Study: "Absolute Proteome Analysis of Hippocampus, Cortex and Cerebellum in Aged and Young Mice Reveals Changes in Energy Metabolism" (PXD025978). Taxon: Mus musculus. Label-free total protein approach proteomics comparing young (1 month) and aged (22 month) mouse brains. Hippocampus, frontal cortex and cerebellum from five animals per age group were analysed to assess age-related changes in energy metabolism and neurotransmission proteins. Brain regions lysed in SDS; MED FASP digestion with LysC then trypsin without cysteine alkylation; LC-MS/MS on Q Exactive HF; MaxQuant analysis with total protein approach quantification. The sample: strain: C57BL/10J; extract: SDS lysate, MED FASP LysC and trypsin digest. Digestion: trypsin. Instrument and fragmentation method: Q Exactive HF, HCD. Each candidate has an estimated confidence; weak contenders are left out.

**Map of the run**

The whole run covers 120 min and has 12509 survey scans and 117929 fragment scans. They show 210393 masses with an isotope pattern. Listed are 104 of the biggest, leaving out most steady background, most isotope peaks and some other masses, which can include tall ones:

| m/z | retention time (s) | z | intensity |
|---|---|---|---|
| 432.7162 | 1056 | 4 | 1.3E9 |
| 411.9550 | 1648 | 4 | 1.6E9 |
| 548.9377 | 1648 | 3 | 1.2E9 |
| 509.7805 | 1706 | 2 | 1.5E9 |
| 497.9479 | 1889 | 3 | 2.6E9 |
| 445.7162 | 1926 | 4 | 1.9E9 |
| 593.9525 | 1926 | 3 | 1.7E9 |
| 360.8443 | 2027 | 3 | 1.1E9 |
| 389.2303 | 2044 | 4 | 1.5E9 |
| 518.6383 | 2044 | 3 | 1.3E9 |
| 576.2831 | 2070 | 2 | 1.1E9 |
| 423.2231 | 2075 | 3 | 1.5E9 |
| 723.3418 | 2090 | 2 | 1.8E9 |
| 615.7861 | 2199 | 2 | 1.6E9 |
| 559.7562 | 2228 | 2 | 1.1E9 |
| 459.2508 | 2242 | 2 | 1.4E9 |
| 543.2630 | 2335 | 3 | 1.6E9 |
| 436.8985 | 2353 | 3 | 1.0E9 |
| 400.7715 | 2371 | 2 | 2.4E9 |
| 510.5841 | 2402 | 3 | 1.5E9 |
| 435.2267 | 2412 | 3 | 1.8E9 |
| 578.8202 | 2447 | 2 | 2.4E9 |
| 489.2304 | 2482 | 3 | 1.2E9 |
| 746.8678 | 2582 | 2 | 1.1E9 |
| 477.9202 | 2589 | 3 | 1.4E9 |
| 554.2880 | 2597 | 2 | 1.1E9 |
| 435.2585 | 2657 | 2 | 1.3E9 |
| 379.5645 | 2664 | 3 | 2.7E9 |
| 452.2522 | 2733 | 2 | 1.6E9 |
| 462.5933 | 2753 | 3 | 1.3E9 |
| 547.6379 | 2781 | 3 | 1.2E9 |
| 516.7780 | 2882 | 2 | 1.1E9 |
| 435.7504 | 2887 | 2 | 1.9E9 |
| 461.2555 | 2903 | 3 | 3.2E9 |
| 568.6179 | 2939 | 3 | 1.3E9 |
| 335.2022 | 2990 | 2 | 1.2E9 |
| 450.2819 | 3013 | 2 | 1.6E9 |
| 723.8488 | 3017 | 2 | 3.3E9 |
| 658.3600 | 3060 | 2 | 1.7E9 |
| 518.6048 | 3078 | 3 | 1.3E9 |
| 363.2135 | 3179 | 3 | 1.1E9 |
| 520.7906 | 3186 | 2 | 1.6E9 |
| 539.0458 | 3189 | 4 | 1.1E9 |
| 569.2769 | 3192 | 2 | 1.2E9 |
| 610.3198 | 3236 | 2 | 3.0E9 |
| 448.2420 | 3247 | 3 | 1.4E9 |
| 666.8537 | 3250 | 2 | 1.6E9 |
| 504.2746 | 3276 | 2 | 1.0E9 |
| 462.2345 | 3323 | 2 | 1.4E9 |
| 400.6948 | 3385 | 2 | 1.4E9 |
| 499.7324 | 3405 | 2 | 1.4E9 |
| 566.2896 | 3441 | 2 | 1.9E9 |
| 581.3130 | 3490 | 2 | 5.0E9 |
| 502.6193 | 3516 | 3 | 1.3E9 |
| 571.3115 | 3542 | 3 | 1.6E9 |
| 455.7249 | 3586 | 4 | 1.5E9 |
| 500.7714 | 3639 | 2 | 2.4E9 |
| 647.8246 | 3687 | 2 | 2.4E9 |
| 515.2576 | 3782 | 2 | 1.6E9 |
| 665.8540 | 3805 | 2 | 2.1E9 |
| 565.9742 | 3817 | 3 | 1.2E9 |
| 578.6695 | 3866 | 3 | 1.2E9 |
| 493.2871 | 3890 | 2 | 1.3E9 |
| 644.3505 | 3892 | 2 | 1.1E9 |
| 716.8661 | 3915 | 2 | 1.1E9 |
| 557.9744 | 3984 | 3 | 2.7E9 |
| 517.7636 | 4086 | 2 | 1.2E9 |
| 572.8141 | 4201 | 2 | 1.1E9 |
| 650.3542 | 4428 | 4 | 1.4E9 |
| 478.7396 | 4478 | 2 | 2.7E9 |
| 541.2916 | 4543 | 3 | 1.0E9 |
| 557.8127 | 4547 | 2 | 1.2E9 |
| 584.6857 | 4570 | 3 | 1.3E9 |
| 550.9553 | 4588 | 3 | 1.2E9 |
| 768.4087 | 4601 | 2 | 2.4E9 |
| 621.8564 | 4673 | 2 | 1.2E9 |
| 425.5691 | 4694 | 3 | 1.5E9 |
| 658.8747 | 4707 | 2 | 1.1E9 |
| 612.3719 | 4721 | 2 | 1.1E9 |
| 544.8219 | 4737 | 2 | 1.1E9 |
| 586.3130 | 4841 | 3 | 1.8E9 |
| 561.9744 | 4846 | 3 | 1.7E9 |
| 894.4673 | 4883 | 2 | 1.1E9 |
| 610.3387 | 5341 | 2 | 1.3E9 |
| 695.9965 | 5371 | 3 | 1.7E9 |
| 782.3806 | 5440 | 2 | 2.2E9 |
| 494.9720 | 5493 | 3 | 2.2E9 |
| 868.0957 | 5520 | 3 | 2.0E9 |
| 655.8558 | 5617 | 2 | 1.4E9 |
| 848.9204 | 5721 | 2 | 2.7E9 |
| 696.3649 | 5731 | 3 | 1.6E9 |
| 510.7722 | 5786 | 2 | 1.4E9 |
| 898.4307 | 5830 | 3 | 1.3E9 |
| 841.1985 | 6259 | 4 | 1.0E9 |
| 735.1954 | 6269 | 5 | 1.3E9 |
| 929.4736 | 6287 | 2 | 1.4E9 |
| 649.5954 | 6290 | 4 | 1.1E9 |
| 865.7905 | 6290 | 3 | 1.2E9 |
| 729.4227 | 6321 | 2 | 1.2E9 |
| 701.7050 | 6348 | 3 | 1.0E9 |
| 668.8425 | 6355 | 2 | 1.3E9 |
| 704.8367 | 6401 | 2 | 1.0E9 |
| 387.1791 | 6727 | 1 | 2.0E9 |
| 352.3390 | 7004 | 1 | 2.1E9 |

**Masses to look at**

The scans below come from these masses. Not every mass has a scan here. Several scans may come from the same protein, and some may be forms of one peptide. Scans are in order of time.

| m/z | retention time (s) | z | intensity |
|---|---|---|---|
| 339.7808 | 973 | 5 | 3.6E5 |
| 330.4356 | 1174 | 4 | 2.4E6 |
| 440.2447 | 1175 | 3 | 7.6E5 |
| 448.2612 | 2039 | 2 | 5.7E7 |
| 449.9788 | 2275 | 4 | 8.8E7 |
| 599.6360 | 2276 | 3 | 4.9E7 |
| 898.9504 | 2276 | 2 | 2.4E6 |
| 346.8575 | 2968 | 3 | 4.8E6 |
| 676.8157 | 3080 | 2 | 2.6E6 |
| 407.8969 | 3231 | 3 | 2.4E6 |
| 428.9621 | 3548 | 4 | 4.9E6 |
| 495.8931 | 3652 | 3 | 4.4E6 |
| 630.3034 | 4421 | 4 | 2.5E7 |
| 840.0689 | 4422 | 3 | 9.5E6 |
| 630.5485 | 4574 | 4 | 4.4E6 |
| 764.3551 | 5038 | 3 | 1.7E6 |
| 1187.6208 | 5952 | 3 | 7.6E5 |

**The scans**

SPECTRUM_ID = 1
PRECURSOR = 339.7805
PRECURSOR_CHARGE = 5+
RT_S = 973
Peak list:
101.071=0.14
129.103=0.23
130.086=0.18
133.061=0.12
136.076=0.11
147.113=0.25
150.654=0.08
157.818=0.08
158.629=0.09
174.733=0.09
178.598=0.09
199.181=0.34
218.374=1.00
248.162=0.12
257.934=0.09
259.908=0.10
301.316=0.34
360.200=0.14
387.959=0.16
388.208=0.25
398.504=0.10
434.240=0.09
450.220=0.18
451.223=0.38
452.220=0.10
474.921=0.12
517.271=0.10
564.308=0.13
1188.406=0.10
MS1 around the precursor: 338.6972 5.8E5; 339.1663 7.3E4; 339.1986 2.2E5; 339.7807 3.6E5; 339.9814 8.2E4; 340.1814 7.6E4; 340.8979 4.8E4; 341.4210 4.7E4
What it could be: unknown

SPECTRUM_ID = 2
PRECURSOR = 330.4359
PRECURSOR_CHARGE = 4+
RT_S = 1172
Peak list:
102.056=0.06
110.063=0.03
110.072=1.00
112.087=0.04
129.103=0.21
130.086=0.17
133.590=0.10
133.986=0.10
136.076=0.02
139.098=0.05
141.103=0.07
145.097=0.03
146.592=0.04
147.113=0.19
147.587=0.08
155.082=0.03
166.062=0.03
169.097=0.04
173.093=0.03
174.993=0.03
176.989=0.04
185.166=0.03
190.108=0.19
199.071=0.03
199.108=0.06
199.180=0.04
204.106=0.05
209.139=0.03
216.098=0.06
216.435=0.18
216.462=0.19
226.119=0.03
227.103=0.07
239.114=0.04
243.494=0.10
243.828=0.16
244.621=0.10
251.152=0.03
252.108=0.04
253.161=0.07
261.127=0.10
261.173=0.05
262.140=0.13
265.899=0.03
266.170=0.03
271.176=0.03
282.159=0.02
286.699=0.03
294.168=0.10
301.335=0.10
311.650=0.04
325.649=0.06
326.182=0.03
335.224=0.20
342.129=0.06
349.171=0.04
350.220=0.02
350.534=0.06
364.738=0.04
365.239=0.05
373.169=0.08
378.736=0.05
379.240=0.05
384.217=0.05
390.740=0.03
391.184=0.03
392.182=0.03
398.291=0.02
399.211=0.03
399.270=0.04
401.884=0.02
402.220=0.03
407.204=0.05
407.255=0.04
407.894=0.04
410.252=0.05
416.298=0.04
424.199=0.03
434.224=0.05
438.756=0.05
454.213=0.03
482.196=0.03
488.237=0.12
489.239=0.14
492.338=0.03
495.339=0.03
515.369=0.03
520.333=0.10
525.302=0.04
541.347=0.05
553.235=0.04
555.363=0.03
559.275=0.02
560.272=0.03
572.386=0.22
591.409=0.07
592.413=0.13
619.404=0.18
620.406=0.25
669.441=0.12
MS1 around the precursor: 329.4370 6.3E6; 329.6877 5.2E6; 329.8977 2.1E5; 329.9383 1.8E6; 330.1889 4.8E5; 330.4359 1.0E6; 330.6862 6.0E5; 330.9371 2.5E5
What it could be:
1) PATHNEPGVRLK | 99%
Fragment matches: 110.072 (immonium H); 572.386 (y5); 129.103 (y1-H2O); 335.224 (y6 2+); 147.113 (y1); 130.086 (y1-NH3); 669.441 (y6); 261.127 (b5 2+); 141.103 (a2); 102.056 (immonium E); 350.534 (y9 3+); 325.649 (b6 2+); 384.217 (y10 3+); 204.106 (b4 2+); 410.252 (internal PGVR); 407.204 (b4); 169.097 (b2); 525.302 (y9 2+); 407.894 (y11 3+); 112.087 (immonium R-NH3); 399.270 (y3-NH3); 416.298 (y3); 515.369 (y4); 326.182 (precursor-NH3 4+); 482.196 (internal THNE); 286.699 (y5 2+); 390.740 (y7-H2O 2+); 555.363 (y5-NH3); 398.291 (y3-H2O)

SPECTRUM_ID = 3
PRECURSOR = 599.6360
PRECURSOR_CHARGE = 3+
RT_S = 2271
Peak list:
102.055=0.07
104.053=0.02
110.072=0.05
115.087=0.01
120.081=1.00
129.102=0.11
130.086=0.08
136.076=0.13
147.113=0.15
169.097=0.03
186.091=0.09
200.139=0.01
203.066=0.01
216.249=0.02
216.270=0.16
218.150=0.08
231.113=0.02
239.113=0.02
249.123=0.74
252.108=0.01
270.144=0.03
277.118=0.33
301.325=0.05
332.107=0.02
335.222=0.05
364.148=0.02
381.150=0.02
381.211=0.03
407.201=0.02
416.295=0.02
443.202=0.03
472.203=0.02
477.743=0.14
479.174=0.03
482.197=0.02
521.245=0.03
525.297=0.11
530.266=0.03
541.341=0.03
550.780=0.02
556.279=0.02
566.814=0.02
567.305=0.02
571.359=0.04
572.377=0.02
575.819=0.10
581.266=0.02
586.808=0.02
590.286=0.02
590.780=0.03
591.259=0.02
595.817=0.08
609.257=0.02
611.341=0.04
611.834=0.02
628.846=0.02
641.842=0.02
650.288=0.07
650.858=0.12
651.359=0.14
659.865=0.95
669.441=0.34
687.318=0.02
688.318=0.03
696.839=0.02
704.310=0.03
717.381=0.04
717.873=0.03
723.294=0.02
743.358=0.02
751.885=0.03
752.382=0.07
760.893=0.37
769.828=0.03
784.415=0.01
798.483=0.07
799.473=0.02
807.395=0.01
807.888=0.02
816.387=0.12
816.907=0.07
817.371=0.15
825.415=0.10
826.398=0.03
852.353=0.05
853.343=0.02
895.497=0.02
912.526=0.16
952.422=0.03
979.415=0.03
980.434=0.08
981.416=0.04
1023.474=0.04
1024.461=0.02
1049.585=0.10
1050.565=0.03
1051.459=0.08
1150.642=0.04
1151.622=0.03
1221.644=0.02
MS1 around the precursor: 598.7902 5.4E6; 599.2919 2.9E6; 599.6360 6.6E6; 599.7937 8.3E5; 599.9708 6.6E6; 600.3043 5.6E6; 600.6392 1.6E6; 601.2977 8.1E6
Relative to scan 2, this peptide measures about 478.17 Da heavier. Shared peaks include that scan's y1, y3, y6, y6 2+ and y9 2+.
What it could be:
1) FESDPATHNEPGVRLK | 99%
Fragment matches: 120.081 (immonium F); 659.865 (y12 2+); 249.123 (a2); 760.893 (y14 2+); 669.441 (y6); 277.118 (b2); 912.526 (y8); 147.113 (y1); 651.359 (y12-H2O 2+ iso1); 650.858 (y12-H2O 2+); 525.297 (y9 2+); 129.102 (y1-H2O); 575.819 (y10 2+); 1049.585 (y9); 825.415 (y15 2+); 130.086 (y1-NH3); 752.382 (y14-NH3 2+); 650.288 (internal PATHNE); 798.483 (y7); 102.055 (immonium E); 110.072 (immonium H); 335.222 (y6 2+); 717.381 (y13 2+); 611.341 (y11 2+); 1150.642 (y10); 751.885 (y14-H2O 2+); 270.144 (internal PAT); 479.174 (b4); 169.097 (internal PA); 521.245 (internal PATHN); 364.148 (b3); 239.113 (internal TH); 416.295 (y3); 407.201 (internal PATH); 381.150 (internal HNE); 482.197 (internal THNE); 895.497 (y8-NH3); 332.107 (internal ESD); 567.305 (y10-NH3 2+); 566.814 (y10-H2O 2+); 200.139 (y3-NH3 2+); 203.066 (internal SD); 252.108 (internal HN)

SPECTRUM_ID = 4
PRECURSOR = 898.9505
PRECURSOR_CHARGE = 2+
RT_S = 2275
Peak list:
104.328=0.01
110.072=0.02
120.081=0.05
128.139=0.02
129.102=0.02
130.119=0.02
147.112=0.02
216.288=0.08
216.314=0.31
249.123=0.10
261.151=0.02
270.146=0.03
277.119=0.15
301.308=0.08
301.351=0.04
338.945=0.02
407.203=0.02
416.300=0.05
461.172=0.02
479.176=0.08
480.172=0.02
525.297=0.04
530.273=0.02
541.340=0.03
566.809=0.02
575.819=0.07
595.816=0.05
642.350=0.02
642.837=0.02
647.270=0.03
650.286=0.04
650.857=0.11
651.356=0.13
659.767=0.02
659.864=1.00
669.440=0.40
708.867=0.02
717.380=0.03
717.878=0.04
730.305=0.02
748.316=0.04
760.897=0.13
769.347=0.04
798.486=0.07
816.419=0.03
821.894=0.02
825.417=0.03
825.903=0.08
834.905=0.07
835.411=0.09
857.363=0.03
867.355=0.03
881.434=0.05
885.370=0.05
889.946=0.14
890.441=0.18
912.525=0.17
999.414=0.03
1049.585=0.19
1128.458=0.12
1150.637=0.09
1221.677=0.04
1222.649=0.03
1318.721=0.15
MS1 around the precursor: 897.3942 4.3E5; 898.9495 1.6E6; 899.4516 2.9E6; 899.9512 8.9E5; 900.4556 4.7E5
The same neutral mass as scan 3, at another charge and at about the same time. Shared peaks include scan 3's y9, y9 2+, y10, y10 2+, y12 2+, y13 2+, y14 2+ and y15 2+.
What it could be:
1) FESDPATHNEPGVRLK | 99%
Fragment matches: 659.864 (y12 2+); 669.440 (y6); 1049.585 (y9); 890.441 (precursor-NH3 2+); 912.525 (y8); 1318.721 (y12); 277.119 (b2); 889.946 (precursor-H2O 2+); 651.356 (y12-NH3 2+); 760.897 (y14 2+); 1128.458 (b10); 650.857 (y12-H2O 2+); 249.123 (a2); 1150.637 (y10); 825.903 (b15 2+); 479.176 (b4); 575.819 (y10 2+); 798.486 (y7); 885.370 (b8); 416.300 (y3); 120.081 (immonium F); 748.316 (b7); 717.878 (y13 2+ iso1); 525.297 (y9 2+); 650.286 (internal PATHNE); 1221.677 (y11); 769.347 (b14 2+); 717.380 (y13 2+); 825.417 (y15 2+); 647.270 (b6); 270.146 (internal PAT); 999.414 (b9); 867.355 (b8-H2O); 816.419 (y15-H2O 2+); 407.203 (internal PATH); 461.172 (b4-H2O); 708.867 (y13-NH3 2+); 730.305 (b7-H2O); 110.072 (immonium H); 129.102 (y1-H2O); 566.809 (y10-H2O 2+); 147.112 (y1)

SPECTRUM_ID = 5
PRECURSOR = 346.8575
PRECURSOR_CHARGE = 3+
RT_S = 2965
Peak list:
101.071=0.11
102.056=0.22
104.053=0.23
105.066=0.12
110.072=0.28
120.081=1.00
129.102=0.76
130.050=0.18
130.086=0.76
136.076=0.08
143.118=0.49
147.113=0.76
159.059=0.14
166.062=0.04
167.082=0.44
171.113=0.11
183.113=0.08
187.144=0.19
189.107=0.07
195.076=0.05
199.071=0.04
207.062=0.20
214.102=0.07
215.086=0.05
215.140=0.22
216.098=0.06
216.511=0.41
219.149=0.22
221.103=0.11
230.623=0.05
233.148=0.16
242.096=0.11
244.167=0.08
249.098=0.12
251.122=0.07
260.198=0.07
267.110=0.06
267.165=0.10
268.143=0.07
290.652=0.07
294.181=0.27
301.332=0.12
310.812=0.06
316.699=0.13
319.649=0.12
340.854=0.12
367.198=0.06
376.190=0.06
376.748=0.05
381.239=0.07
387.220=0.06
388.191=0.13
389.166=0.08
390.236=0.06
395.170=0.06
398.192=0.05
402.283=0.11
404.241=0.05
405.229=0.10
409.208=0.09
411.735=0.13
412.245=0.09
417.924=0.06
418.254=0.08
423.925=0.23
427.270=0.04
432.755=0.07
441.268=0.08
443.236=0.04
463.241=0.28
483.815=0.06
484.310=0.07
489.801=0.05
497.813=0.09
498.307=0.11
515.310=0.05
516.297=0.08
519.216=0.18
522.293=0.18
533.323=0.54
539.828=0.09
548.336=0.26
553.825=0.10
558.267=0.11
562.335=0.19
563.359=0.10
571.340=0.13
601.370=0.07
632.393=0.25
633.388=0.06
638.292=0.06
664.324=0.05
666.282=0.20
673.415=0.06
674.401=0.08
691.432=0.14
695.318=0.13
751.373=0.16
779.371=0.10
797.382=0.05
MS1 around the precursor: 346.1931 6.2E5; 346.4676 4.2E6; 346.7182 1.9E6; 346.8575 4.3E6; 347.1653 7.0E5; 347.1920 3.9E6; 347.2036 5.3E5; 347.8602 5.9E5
What it could be:
1) QMFVMRVK | 99%
Fragment matches: 120.081 (immonium F); 129.102 (y1-H2O); 147.113 (y1); 130.086 (y1-NH3); 533.323 (y4); 632.393 (y5); 104.053 (immonium M); 388.191 (b6-H2O 2+); 316.699 (y5 2+); 340.854 (precursor-H2O 3+); 402.283 (y3); 242.096 (b2-H2O); 101.071 (a1); 267.165 (y4 2+); 389.166 (b3-H2O); 516.297 (y4-NH3); 387.220 (internal VMR); 390.236 (y6 2+); 515.310 (y4-H2O)

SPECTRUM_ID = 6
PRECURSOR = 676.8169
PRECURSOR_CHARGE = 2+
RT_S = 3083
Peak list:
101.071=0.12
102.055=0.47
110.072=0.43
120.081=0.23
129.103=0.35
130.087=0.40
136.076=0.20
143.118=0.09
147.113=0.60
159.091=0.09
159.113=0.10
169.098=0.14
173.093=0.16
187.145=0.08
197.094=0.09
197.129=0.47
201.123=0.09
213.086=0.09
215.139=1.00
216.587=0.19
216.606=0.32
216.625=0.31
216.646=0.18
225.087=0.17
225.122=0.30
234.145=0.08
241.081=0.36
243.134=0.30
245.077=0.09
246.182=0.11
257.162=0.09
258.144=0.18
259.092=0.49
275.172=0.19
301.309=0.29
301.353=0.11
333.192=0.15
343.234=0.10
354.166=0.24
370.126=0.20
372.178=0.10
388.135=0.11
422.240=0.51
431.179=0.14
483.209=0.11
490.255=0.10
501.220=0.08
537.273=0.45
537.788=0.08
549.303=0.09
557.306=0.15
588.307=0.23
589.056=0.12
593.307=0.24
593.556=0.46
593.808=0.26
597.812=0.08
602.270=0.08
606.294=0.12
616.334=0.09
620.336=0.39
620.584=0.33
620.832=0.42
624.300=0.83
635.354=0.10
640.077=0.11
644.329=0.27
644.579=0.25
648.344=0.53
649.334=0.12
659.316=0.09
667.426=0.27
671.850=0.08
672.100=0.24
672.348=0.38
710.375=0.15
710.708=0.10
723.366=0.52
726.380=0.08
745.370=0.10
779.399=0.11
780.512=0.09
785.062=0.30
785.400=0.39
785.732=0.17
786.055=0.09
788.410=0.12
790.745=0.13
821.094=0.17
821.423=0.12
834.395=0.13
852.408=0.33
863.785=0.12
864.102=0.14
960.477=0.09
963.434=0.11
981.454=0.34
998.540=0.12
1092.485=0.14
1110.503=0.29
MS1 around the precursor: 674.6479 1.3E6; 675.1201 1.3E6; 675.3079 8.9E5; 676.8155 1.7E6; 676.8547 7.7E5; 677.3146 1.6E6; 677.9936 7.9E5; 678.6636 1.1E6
What it could be:
1) ELEEEVSN[Deamidated]FQK | 99%
Fragment matches: 215.139 (a2); 624.300 (y5); 147.113 (y1); 723.366 (y6); 422.240 (y3); 102.055 (a1); 537.273 (y4); 130.087 (y1-NH3); 129.103 (y1-H2O); 981.454 (y8); 852.408 (y7); 243.134 (b2); 225.122 (b2-H2O); 1110.503 (y9); 354.166 (b3-H2O); 120.081 (immonium F); 370.126 (internal EEE-H2O); 275.172 (y2); 258.144 (y2-NH3); 1092.485 (y9-H2O); 431.179 (internal EVSN[Deamidated]); 834.395 (y7-H2O); 101.071 (immonium Q); 606.294 (y5-H2O); 483.209 (b4-H2O); 388.135 (internal EEE); 372.178 (b3); 257.162 (y2-H2O); 501.220 (b4)

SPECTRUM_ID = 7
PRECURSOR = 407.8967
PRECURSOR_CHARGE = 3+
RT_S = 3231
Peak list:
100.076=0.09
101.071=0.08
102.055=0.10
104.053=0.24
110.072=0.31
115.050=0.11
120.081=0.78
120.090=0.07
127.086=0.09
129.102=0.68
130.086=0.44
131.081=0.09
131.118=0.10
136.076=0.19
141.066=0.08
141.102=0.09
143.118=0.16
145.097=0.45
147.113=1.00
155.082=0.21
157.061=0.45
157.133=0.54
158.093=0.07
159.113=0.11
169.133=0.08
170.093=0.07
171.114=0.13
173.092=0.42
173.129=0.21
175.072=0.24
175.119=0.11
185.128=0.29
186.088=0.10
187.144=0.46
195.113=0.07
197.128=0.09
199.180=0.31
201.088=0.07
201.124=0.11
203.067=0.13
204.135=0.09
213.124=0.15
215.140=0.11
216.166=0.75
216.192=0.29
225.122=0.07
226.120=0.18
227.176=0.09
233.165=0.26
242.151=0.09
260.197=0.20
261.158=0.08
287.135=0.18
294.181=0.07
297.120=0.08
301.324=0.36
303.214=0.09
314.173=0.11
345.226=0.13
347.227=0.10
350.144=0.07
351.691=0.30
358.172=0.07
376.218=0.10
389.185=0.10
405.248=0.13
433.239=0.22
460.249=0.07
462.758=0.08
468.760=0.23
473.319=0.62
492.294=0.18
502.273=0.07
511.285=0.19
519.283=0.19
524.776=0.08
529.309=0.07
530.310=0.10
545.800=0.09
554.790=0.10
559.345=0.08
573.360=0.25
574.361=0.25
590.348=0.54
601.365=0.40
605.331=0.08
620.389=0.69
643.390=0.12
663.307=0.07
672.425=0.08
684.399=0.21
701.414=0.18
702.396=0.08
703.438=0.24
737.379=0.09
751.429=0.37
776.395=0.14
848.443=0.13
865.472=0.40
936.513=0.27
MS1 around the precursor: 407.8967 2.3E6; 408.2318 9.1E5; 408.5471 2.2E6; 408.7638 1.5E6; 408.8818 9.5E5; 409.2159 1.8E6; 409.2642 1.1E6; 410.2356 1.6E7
What it could be:
1) IATANMFGIRK | 99%
Fragment matches: 147.113 (y1); 120.081 (immonium F); 620.389 (y5); 129.102 (y1-H2O); 473.319 (y4); 157.133 (a2); 130.086 (y1-NH3); 865.472 (y7); 751.429 (y6); 185.128 (b2); 936.513 (y8); 104.053 (immonium M); 468.760 (y8 2+); 433.239 (y7 2+); 519.283 (y9 2+); 287.135 (internal TAN); 848.443 (y7-NH3); 376.218 (y6 2+); 545.800 (y10-H2O 2+); 303.214 (y2); 358.172 (internal ATAN); 460.249 (y8-NH3 2+)

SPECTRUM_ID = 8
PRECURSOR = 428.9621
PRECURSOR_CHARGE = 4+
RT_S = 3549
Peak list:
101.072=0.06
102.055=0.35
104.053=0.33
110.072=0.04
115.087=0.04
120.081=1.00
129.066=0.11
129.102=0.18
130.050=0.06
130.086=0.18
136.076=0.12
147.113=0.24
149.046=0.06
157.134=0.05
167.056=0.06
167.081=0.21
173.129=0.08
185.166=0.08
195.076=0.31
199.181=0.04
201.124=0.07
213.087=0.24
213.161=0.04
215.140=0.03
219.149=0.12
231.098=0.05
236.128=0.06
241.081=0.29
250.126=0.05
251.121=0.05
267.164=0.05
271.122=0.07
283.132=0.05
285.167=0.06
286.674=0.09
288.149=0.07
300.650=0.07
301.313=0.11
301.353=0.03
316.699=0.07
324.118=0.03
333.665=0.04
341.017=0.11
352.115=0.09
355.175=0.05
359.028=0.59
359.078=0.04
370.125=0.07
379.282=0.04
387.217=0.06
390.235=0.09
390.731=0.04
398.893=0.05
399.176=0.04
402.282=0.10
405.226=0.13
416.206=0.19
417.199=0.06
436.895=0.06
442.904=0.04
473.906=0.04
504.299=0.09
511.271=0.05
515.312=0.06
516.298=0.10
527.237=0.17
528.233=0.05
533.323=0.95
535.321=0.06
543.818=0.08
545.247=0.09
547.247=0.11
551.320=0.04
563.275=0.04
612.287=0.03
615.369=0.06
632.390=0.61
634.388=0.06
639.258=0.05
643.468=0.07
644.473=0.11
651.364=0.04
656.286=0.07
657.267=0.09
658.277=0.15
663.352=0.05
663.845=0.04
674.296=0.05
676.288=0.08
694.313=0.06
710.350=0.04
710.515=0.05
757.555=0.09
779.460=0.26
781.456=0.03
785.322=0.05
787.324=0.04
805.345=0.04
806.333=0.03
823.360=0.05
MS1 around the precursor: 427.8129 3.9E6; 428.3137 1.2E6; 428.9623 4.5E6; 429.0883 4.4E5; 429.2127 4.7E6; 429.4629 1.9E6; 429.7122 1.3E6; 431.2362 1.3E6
Relative to scan 5, the neutral mass is about 674.27 Da heavier. The peaks in common include that scan's y1, y3, y4, y4 2+, y5, y5 2+ and y6 2+.
What it could be:
1) EEEMRQMFVMRVK | 99%
Fragment matches: 120.081 (immonium F); 533.323 (y4); 632.390 (y5); 102.055 (a1); 104.053 (immonium M); 241.081 (b2-H2O); 779.460 (y6); 147.113 (y1); 416.206 (internal MRQ); 129.102 (y1-H2O); 130.086 (y1-NH3); 547.247 (internal MRQM); 402.282 (y3); 516.298 (y4-NH3); 545.247 (internal EMRQ); 390.235 (y6 2+); 657.267 (b5-H2O); 656.286 (b10 2+); 370.125 (b3-H2O); 316.699 (y5 2+); 288.149 (internal MR); 387.217 (internal VMR); 101.072 (immonium Q); 515.312 (y4-H2O); 285.167 (internal RQ); 615.369 (y5-NH3); 231.098 (a2); 511.271 (y8-NH3 2+); 663.352 (y10 2+); 398.893 (y9 3+); 267.164 (y4 2+); 785.322 (b6-H2O); 563.275 (internal RQMF)

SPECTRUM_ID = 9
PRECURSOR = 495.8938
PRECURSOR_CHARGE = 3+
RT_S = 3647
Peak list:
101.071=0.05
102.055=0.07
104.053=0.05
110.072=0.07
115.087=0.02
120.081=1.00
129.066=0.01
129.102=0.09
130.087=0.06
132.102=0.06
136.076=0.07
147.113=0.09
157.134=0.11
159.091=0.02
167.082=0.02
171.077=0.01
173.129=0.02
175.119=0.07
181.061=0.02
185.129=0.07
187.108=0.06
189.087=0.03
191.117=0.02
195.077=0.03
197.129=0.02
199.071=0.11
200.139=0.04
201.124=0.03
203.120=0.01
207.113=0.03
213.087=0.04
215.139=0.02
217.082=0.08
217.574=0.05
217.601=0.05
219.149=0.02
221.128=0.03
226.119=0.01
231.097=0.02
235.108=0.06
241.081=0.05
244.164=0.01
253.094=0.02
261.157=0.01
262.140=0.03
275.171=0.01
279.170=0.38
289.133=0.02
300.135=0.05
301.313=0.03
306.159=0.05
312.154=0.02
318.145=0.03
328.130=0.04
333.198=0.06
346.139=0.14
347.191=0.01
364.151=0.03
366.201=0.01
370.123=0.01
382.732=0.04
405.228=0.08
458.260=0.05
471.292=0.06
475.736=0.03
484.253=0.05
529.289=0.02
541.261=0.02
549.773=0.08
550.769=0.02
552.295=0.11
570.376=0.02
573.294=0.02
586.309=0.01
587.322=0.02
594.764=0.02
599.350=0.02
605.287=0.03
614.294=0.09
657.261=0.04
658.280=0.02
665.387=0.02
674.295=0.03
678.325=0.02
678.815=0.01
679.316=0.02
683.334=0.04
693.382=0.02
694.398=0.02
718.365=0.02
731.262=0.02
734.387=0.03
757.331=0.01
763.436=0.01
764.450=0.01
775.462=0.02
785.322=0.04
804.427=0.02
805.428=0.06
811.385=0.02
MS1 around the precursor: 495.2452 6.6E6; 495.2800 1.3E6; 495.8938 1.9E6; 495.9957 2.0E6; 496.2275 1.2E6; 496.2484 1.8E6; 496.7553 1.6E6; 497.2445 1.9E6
Compared with scan 8, the neutral mass is about 227.16 Da lighter. Moved by the same mass, divided by the ion's charge: scan 8's y3 to 175.119 (y1 here), y4 to 306.159 (y2 here), y5 to 405.228 (y3 here), y5 2+ to 203.120 (y3 2+ here), y6 to 552.295 (y4 here).
What it could be:
1) EEEMRQMFVMR | 99%
Fragment matches: 120.081 (immonium F); 552.295 (y4); 614.294 (y9 2+); 405.228 (y3); 549.773 (y8 2+); 102.055 (a1); 175.119 (y1); 104.053 (immonium M); 241.081 (b2-H2O); 484.253 (y7 2+); 306.159 (y2); 101.071 (immonium Q); 785.322 (b6-H2O); 683.334 (y5); 657.261 (b5-H2O); 605.287 (y9-H2O 2+); 475.736 (y7-NH3 2+); 289.133 (y2-NH3); 541.261 (y8-NH3 2+); 231.097 (a2); 678.815 (y10 2+); 203.120 (y3 2+); 370.123 (b3-H2O)

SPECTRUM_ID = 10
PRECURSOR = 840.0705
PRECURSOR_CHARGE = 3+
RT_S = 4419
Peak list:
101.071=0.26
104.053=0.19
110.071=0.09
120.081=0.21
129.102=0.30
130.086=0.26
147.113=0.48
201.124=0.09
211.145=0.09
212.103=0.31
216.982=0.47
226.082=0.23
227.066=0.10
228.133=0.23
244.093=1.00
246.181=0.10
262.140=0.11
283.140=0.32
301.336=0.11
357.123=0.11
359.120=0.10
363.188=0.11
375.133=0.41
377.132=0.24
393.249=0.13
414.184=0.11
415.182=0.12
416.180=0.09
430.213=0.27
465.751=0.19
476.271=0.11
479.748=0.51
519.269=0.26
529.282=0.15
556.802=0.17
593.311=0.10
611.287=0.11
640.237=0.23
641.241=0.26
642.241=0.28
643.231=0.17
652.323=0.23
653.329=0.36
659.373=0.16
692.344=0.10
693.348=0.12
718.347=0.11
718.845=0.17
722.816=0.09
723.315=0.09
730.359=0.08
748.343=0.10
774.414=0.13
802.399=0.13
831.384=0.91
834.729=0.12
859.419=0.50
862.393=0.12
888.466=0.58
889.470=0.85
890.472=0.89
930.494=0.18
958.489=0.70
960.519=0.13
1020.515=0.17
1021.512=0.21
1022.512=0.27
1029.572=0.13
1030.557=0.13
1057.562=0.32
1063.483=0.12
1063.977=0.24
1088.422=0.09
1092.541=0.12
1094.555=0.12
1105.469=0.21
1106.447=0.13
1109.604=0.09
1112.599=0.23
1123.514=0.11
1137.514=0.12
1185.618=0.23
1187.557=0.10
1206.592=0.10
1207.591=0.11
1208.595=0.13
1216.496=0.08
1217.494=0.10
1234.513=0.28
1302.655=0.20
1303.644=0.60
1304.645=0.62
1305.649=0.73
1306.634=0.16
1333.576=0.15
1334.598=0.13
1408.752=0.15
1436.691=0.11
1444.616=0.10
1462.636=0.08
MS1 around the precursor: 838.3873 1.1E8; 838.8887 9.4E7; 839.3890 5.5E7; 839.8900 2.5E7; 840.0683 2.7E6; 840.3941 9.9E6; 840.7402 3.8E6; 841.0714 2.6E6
What it could be:
1) ARQYPWGVVQVENENHCDFVK | 99%
Fragment matches: 958.489 (b8); 479.748 (b8 2+); 859.419 (b7); 147.113 (y1); 1057.562 (b9); 129.102 (y1-H2O); 1234.513 (y10); 430.213 (b7 2+); 130.086 (y1-NH3); 101.071 (immonium Q); 519.269 (b4); 1063.977 (b18 2+ iso1); 1185.618 (b10); 120.081 (immonium F); 1105.469 (y9); 930.494 (a8); 1333.576 (y11); 529.282 (b9 2+); 802.399 (b6); 393.249 (y3); 1137.514 (y19-NH3 2+); 862.393 (y7); 1063.483 (b18 2+); 611.287 (y5); 1444.616 (y12-NH3); 748.343 (y6); 246.181 (y2); 593.311 (b10 2+); 1217.494 (y10-NH3); 723.315 (y12-NH3 2+ iso1); 110.071 (immonium H); 722.816 (y12-NH3 2+); 1216.496 (y10-H2O)

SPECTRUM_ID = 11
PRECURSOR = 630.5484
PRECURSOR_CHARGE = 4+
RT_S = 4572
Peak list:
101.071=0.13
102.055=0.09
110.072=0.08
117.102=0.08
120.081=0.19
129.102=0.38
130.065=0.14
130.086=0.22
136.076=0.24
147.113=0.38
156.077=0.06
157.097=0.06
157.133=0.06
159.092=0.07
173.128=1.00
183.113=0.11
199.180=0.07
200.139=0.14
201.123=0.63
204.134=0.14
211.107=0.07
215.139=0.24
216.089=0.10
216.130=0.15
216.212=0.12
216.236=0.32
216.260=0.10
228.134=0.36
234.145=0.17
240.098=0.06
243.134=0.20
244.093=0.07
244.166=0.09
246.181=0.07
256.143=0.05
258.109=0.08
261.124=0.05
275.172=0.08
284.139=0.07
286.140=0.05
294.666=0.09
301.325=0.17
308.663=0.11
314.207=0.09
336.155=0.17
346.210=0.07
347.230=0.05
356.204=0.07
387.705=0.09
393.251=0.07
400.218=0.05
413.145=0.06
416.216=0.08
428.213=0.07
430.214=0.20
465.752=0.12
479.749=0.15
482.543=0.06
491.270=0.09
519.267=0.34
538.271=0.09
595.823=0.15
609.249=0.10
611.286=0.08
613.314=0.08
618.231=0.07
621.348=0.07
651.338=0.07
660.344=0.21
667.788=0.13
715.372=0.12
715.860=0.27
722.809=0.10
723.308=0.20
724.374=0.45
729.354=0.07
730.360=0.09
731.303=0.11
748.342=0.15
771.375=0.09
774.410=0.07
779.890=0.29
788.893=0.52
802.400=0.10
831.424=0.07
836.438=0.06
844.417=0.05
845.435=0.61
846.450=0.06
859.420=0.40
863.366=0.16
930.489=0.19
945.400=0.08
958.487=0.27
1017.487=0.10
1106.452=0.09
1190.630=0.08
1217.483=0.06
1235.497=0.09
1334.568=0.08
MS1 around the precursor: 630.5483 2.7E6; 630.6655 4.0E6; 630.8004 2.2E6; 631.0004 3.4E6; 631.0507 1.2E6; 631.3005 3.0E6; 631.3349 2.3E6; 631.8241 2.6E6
Against scan 10, this peptide measures about 0.97 Da heavier. Shared peaks include scan 10's b7 2+, b8, b8 2+, y1, y2, y3, y5 and y6. Shifted by that mass: scan 10's y7 to 863.366, y9 to 1106.452, y10 to 1235.497, y11 to 1334.568.
What it could be:
1) ARQYPWGVVQVENEN[Deamidated]HCDFVK | 85%
2) ARQYPWGVVQVEN[Deamidated]ENHCDFVK | 10%
These differ only in where the modification sits.
Fragment matches (first sequence): 859.420 (b7); 129.102 (y1-H2O); 147.113 (y1); 519.267 (b4); 958.487 (b8); 136.076 (immonium Y); 130.086 (y1-NH3); 723.308 (y12-NH3 2+); 430.214 (b7 2+); 930.489 (a8); 120.081 (immonium F); 863.366 (y7); 479.749 (b8 2+); 748.342 (y6); 101.071 (immonium Q); 667.788 (y11 2+); 308.663 (b5 2+); 802.400 (b6); 609.249 (y10-H2O 2+); 722.809 (y12-H2O 2+); 1106.452 (y9); 1235.497 (y10); 102.055 (immonium E); 491.270 (a4); 611.286 (y5); 1334.568 (y11); 110.072 (immonium H); 356.204 (b3); 246.181 (y2); 393.251 (y3); 831.424 (a7); 159.092 (immonium W); 1217.483 (y10-H2O)

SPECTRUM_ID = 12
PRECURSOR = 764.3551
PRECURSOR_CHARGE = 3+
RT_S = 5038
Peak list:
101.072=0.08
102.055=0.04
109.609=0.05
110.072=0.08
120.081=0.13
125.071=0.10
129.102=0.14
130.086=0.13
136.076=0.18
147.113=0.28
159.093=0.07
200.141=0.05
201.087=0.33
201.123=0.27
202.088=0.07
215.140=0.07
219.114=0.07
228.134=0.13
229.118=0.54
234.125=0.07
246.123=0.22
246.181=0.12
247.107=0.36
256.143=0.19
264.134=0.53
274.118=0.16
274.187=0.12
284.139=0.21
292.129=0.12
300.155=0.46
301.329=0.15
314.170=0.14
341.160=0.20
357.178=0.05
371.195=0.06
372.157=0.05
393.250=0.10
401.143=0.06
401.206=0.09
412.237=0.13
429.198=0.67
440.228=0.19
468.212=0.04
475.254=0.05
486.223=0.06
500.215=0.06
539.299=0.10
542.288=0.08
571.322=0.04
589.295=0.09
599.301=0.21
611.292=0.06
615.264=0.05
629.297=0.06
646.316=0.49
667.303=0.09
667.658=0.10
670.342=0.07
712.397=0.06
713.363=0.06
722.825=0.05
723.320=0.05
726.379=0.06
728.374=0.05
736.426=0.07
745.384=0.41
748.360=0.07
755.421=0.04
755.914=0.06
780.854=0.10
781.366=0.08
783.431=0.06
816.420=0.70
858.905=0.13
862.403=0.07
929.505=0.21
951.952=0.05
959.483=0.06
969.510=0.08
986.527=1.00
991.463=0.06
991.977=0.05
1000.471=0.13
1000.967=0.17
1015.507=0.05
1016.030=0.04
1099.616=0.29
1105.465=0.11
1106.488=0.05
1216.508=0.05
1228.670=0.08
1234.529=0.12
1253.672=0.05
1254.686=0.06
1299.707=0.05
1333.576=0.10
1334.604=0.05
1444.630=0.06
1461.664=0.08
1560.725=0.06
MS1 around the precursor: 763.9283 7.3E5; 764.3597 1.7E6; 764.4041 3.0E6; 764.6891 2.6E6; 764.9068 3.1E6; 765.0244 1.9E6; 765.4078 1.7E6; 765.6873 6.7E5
Against scan 10, the neutral mass is about 227.15 Da lighter. The peaks in common include scan 10's y1, y2, y3, y5, y7, y9, y10 and y11. Shifted by that mass: scan 10's b4 to 292.129 (b2 here).
What it could be:
1) QYPWGVVQVENENHCDFVK | 99%
Fragment matches: 264.134 (a2); 147.113 (y1); 341.160 (internal PWG); 440.228 (internal PWGV); 136.076 (immonium Y); 1000.967 (y17 2+ iso1); 274.118 (b2-H2O); 129.102 (y1-H2O); 858.905 (y15 2+); 120.081 (immonium F); 130.086 (y1-NH3); 1000.471 (y17 2+); 292.129 (b2); 246.181 (y2); 1234.529 (y10); 1105.465 (y9); 780.854 (y13 2+); 1333.576 (y11); 539.299 (internal PWGVV); 393.250 (y3); 667.303 (y11 2+); 101.072 (a1); 110.072 (immonium H); 1461.664 (y12); 159.093 (immonium W); 862.403 (y7); 1444.630 (y12-NH3); 611.292 (y5); 1560.725 (y13); 991.463 (y17-H2O 2+); 615.264 (b5-NH3); 951.952 (y16 2+); 991.977 (y17-NH3 2+); 357.178 (internal QVE); 372.157 (b3-NH3); 722.825 (y12-NH3 2+); 1216.508 (y10-H2O); 102.055 (immonium E)
Probable co-eluting peptide: DLAEIGIAVGNNDVK, charge 2, m/z 764.40; its peaks: 229.118 (b2); 300.155 (b3); 429.198 (b4); 475.254 (y4); 589.295 (y5); 599.301 (b6); 646.316 (y6); 745.384 (y7); 783.431 (b8); 816.420 (y8); 929.505 (y9); 986.527 (y10); 1099.616 (y11)

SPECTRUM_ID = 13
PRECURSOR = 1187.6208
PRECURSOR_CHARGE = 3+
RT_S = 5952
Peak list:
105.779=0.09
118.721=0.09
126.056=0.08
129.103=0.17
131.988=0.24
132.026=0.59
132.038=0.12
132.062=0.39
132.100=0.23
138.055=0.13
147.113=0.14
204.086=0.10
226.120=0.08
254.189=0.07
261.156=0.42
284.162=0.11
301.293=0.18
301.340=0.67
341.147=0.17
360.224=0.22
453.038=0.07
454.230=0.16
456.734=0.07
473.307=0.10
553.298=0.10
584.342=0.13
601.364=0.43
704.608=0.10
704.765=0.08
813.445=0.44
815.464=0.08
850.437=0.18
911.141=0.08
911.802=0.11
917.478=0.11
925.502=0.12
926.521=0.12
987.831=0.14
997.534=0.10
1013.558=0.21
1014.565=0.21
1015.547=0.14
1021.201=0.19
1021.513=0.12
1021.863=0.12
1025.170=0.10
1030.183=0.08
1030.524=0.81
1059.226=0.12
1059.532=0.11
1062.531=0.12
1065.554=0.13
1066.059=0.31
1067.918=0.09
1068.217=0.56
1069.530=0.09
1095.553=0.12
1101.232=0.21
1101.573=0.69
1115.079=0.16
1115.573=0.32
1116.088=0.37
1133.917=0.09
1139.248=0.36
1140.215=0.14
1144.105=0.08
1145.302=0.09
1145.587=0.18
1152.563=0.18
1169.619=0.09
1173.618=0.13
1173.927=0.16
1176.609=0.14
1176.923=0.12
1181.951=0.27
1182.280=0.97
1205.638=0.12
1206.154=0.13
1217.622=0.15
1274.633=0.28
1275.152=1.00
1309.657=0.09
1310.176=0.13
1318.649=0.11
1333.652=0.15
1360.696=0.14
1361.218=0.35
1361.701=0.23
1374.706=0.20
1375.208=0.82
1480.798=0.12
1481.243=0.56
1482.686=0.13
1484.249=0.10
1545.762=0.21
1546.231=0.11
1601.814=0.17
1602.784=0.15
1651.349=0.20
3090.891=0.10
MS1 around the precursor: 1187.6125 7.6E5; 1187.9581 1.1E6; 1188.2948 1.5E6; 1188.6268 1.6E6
What it could be:
1) [Acetyl]-AVAVGRPSNEELRNLSLSGHVGFDSLPDQLVNK | 90%
Fragment matches: 1182.280 (precursor-NH3 3+ iso1); 813.445 (y7); 601.364 (y5); 261.156 (y2); 1115.573 (b21 2+ iso1); 1066.059 (b20 2+ iso1); 1274.633 (b24 2+); 1181.951 (precursor-NH3 3+); 360.224 (y3); 1014.565 (y9 iso1); 1013.558 (y9); 1374.706 (b26 2+); 1152.563 (b11); 129.103 (y1-H2O); 1115.079 (b21 2+); 147.113 (y1); 1065.554 (b20 2+); 584.342 (y5-NH3); 926.521 (y8); 284.162 (b3); 473.307 (y4); 1309.657 (b25-NH3 2+)

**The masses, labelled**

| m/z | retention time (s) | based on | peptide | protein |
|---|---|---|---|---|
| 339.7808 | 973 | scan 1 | no label | - |
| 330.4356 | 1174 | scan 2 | PATHNEPGVRLK | Septin11 |
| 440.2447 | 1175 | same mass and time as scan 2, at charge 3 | PATHNEPGVRLK | Septin11 |
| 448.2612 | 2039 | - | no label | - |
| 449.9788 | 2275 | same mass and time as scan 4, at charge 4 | FESDPATHNEPGVRLK | Septin11 |
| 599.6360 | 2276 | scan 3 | FESDPATHNEPGVRLK | Septin11 |
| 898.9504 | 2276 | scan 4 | FESDPATHNEPGVRLK | Septin11 |
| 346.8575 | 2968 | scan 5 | QMFVMRVK | Septin11 |
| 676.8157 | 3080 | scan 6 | ELEEEVSN[Deamidated]FQK | Septin11 |
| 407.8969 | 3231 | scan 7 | IATANMFGIRK | Mrpl16 |
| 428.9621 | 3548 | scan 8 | EEEMRQMFVMRVK | Septin11 |
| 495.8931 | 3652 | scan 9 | EEEMRQMFVMR | Septin11 |
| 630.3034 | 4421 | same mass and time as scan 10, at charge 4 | ARQYPWGVVQVENENHCDFVK | Septin11 (or a close relative) |
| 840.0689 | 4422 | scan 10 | ARQYPWGVVQVENENHCDFVK | Septin11 (or a close relative) |
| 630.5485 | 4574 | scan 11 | ARQYPWGVVQVENEN[Deamidated]HCDFVK (site uncertain) | Septin11 (or a close relative) |
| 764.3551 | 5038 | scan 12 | QYPWGVVQVENENHCDFVK | Septin11 (or a close relative) |
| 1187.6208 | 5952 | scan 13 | [Acetyl]-AVAVGRPSNEELRNLSLSGHVGFDSLPDQLVNK | Septin11 |

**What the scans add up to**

- Scans 2, 3, 4, 5, 6, 8, 9, 10, 11, 12 and 13: 9 peptides of Septin-11 (Septin11, Q8C1B7). These scans cover residues 2-34, 66-81, 252-272, 338-350 and 387-397 of its 431 residues. 2 of the peptides could also come from a close relative.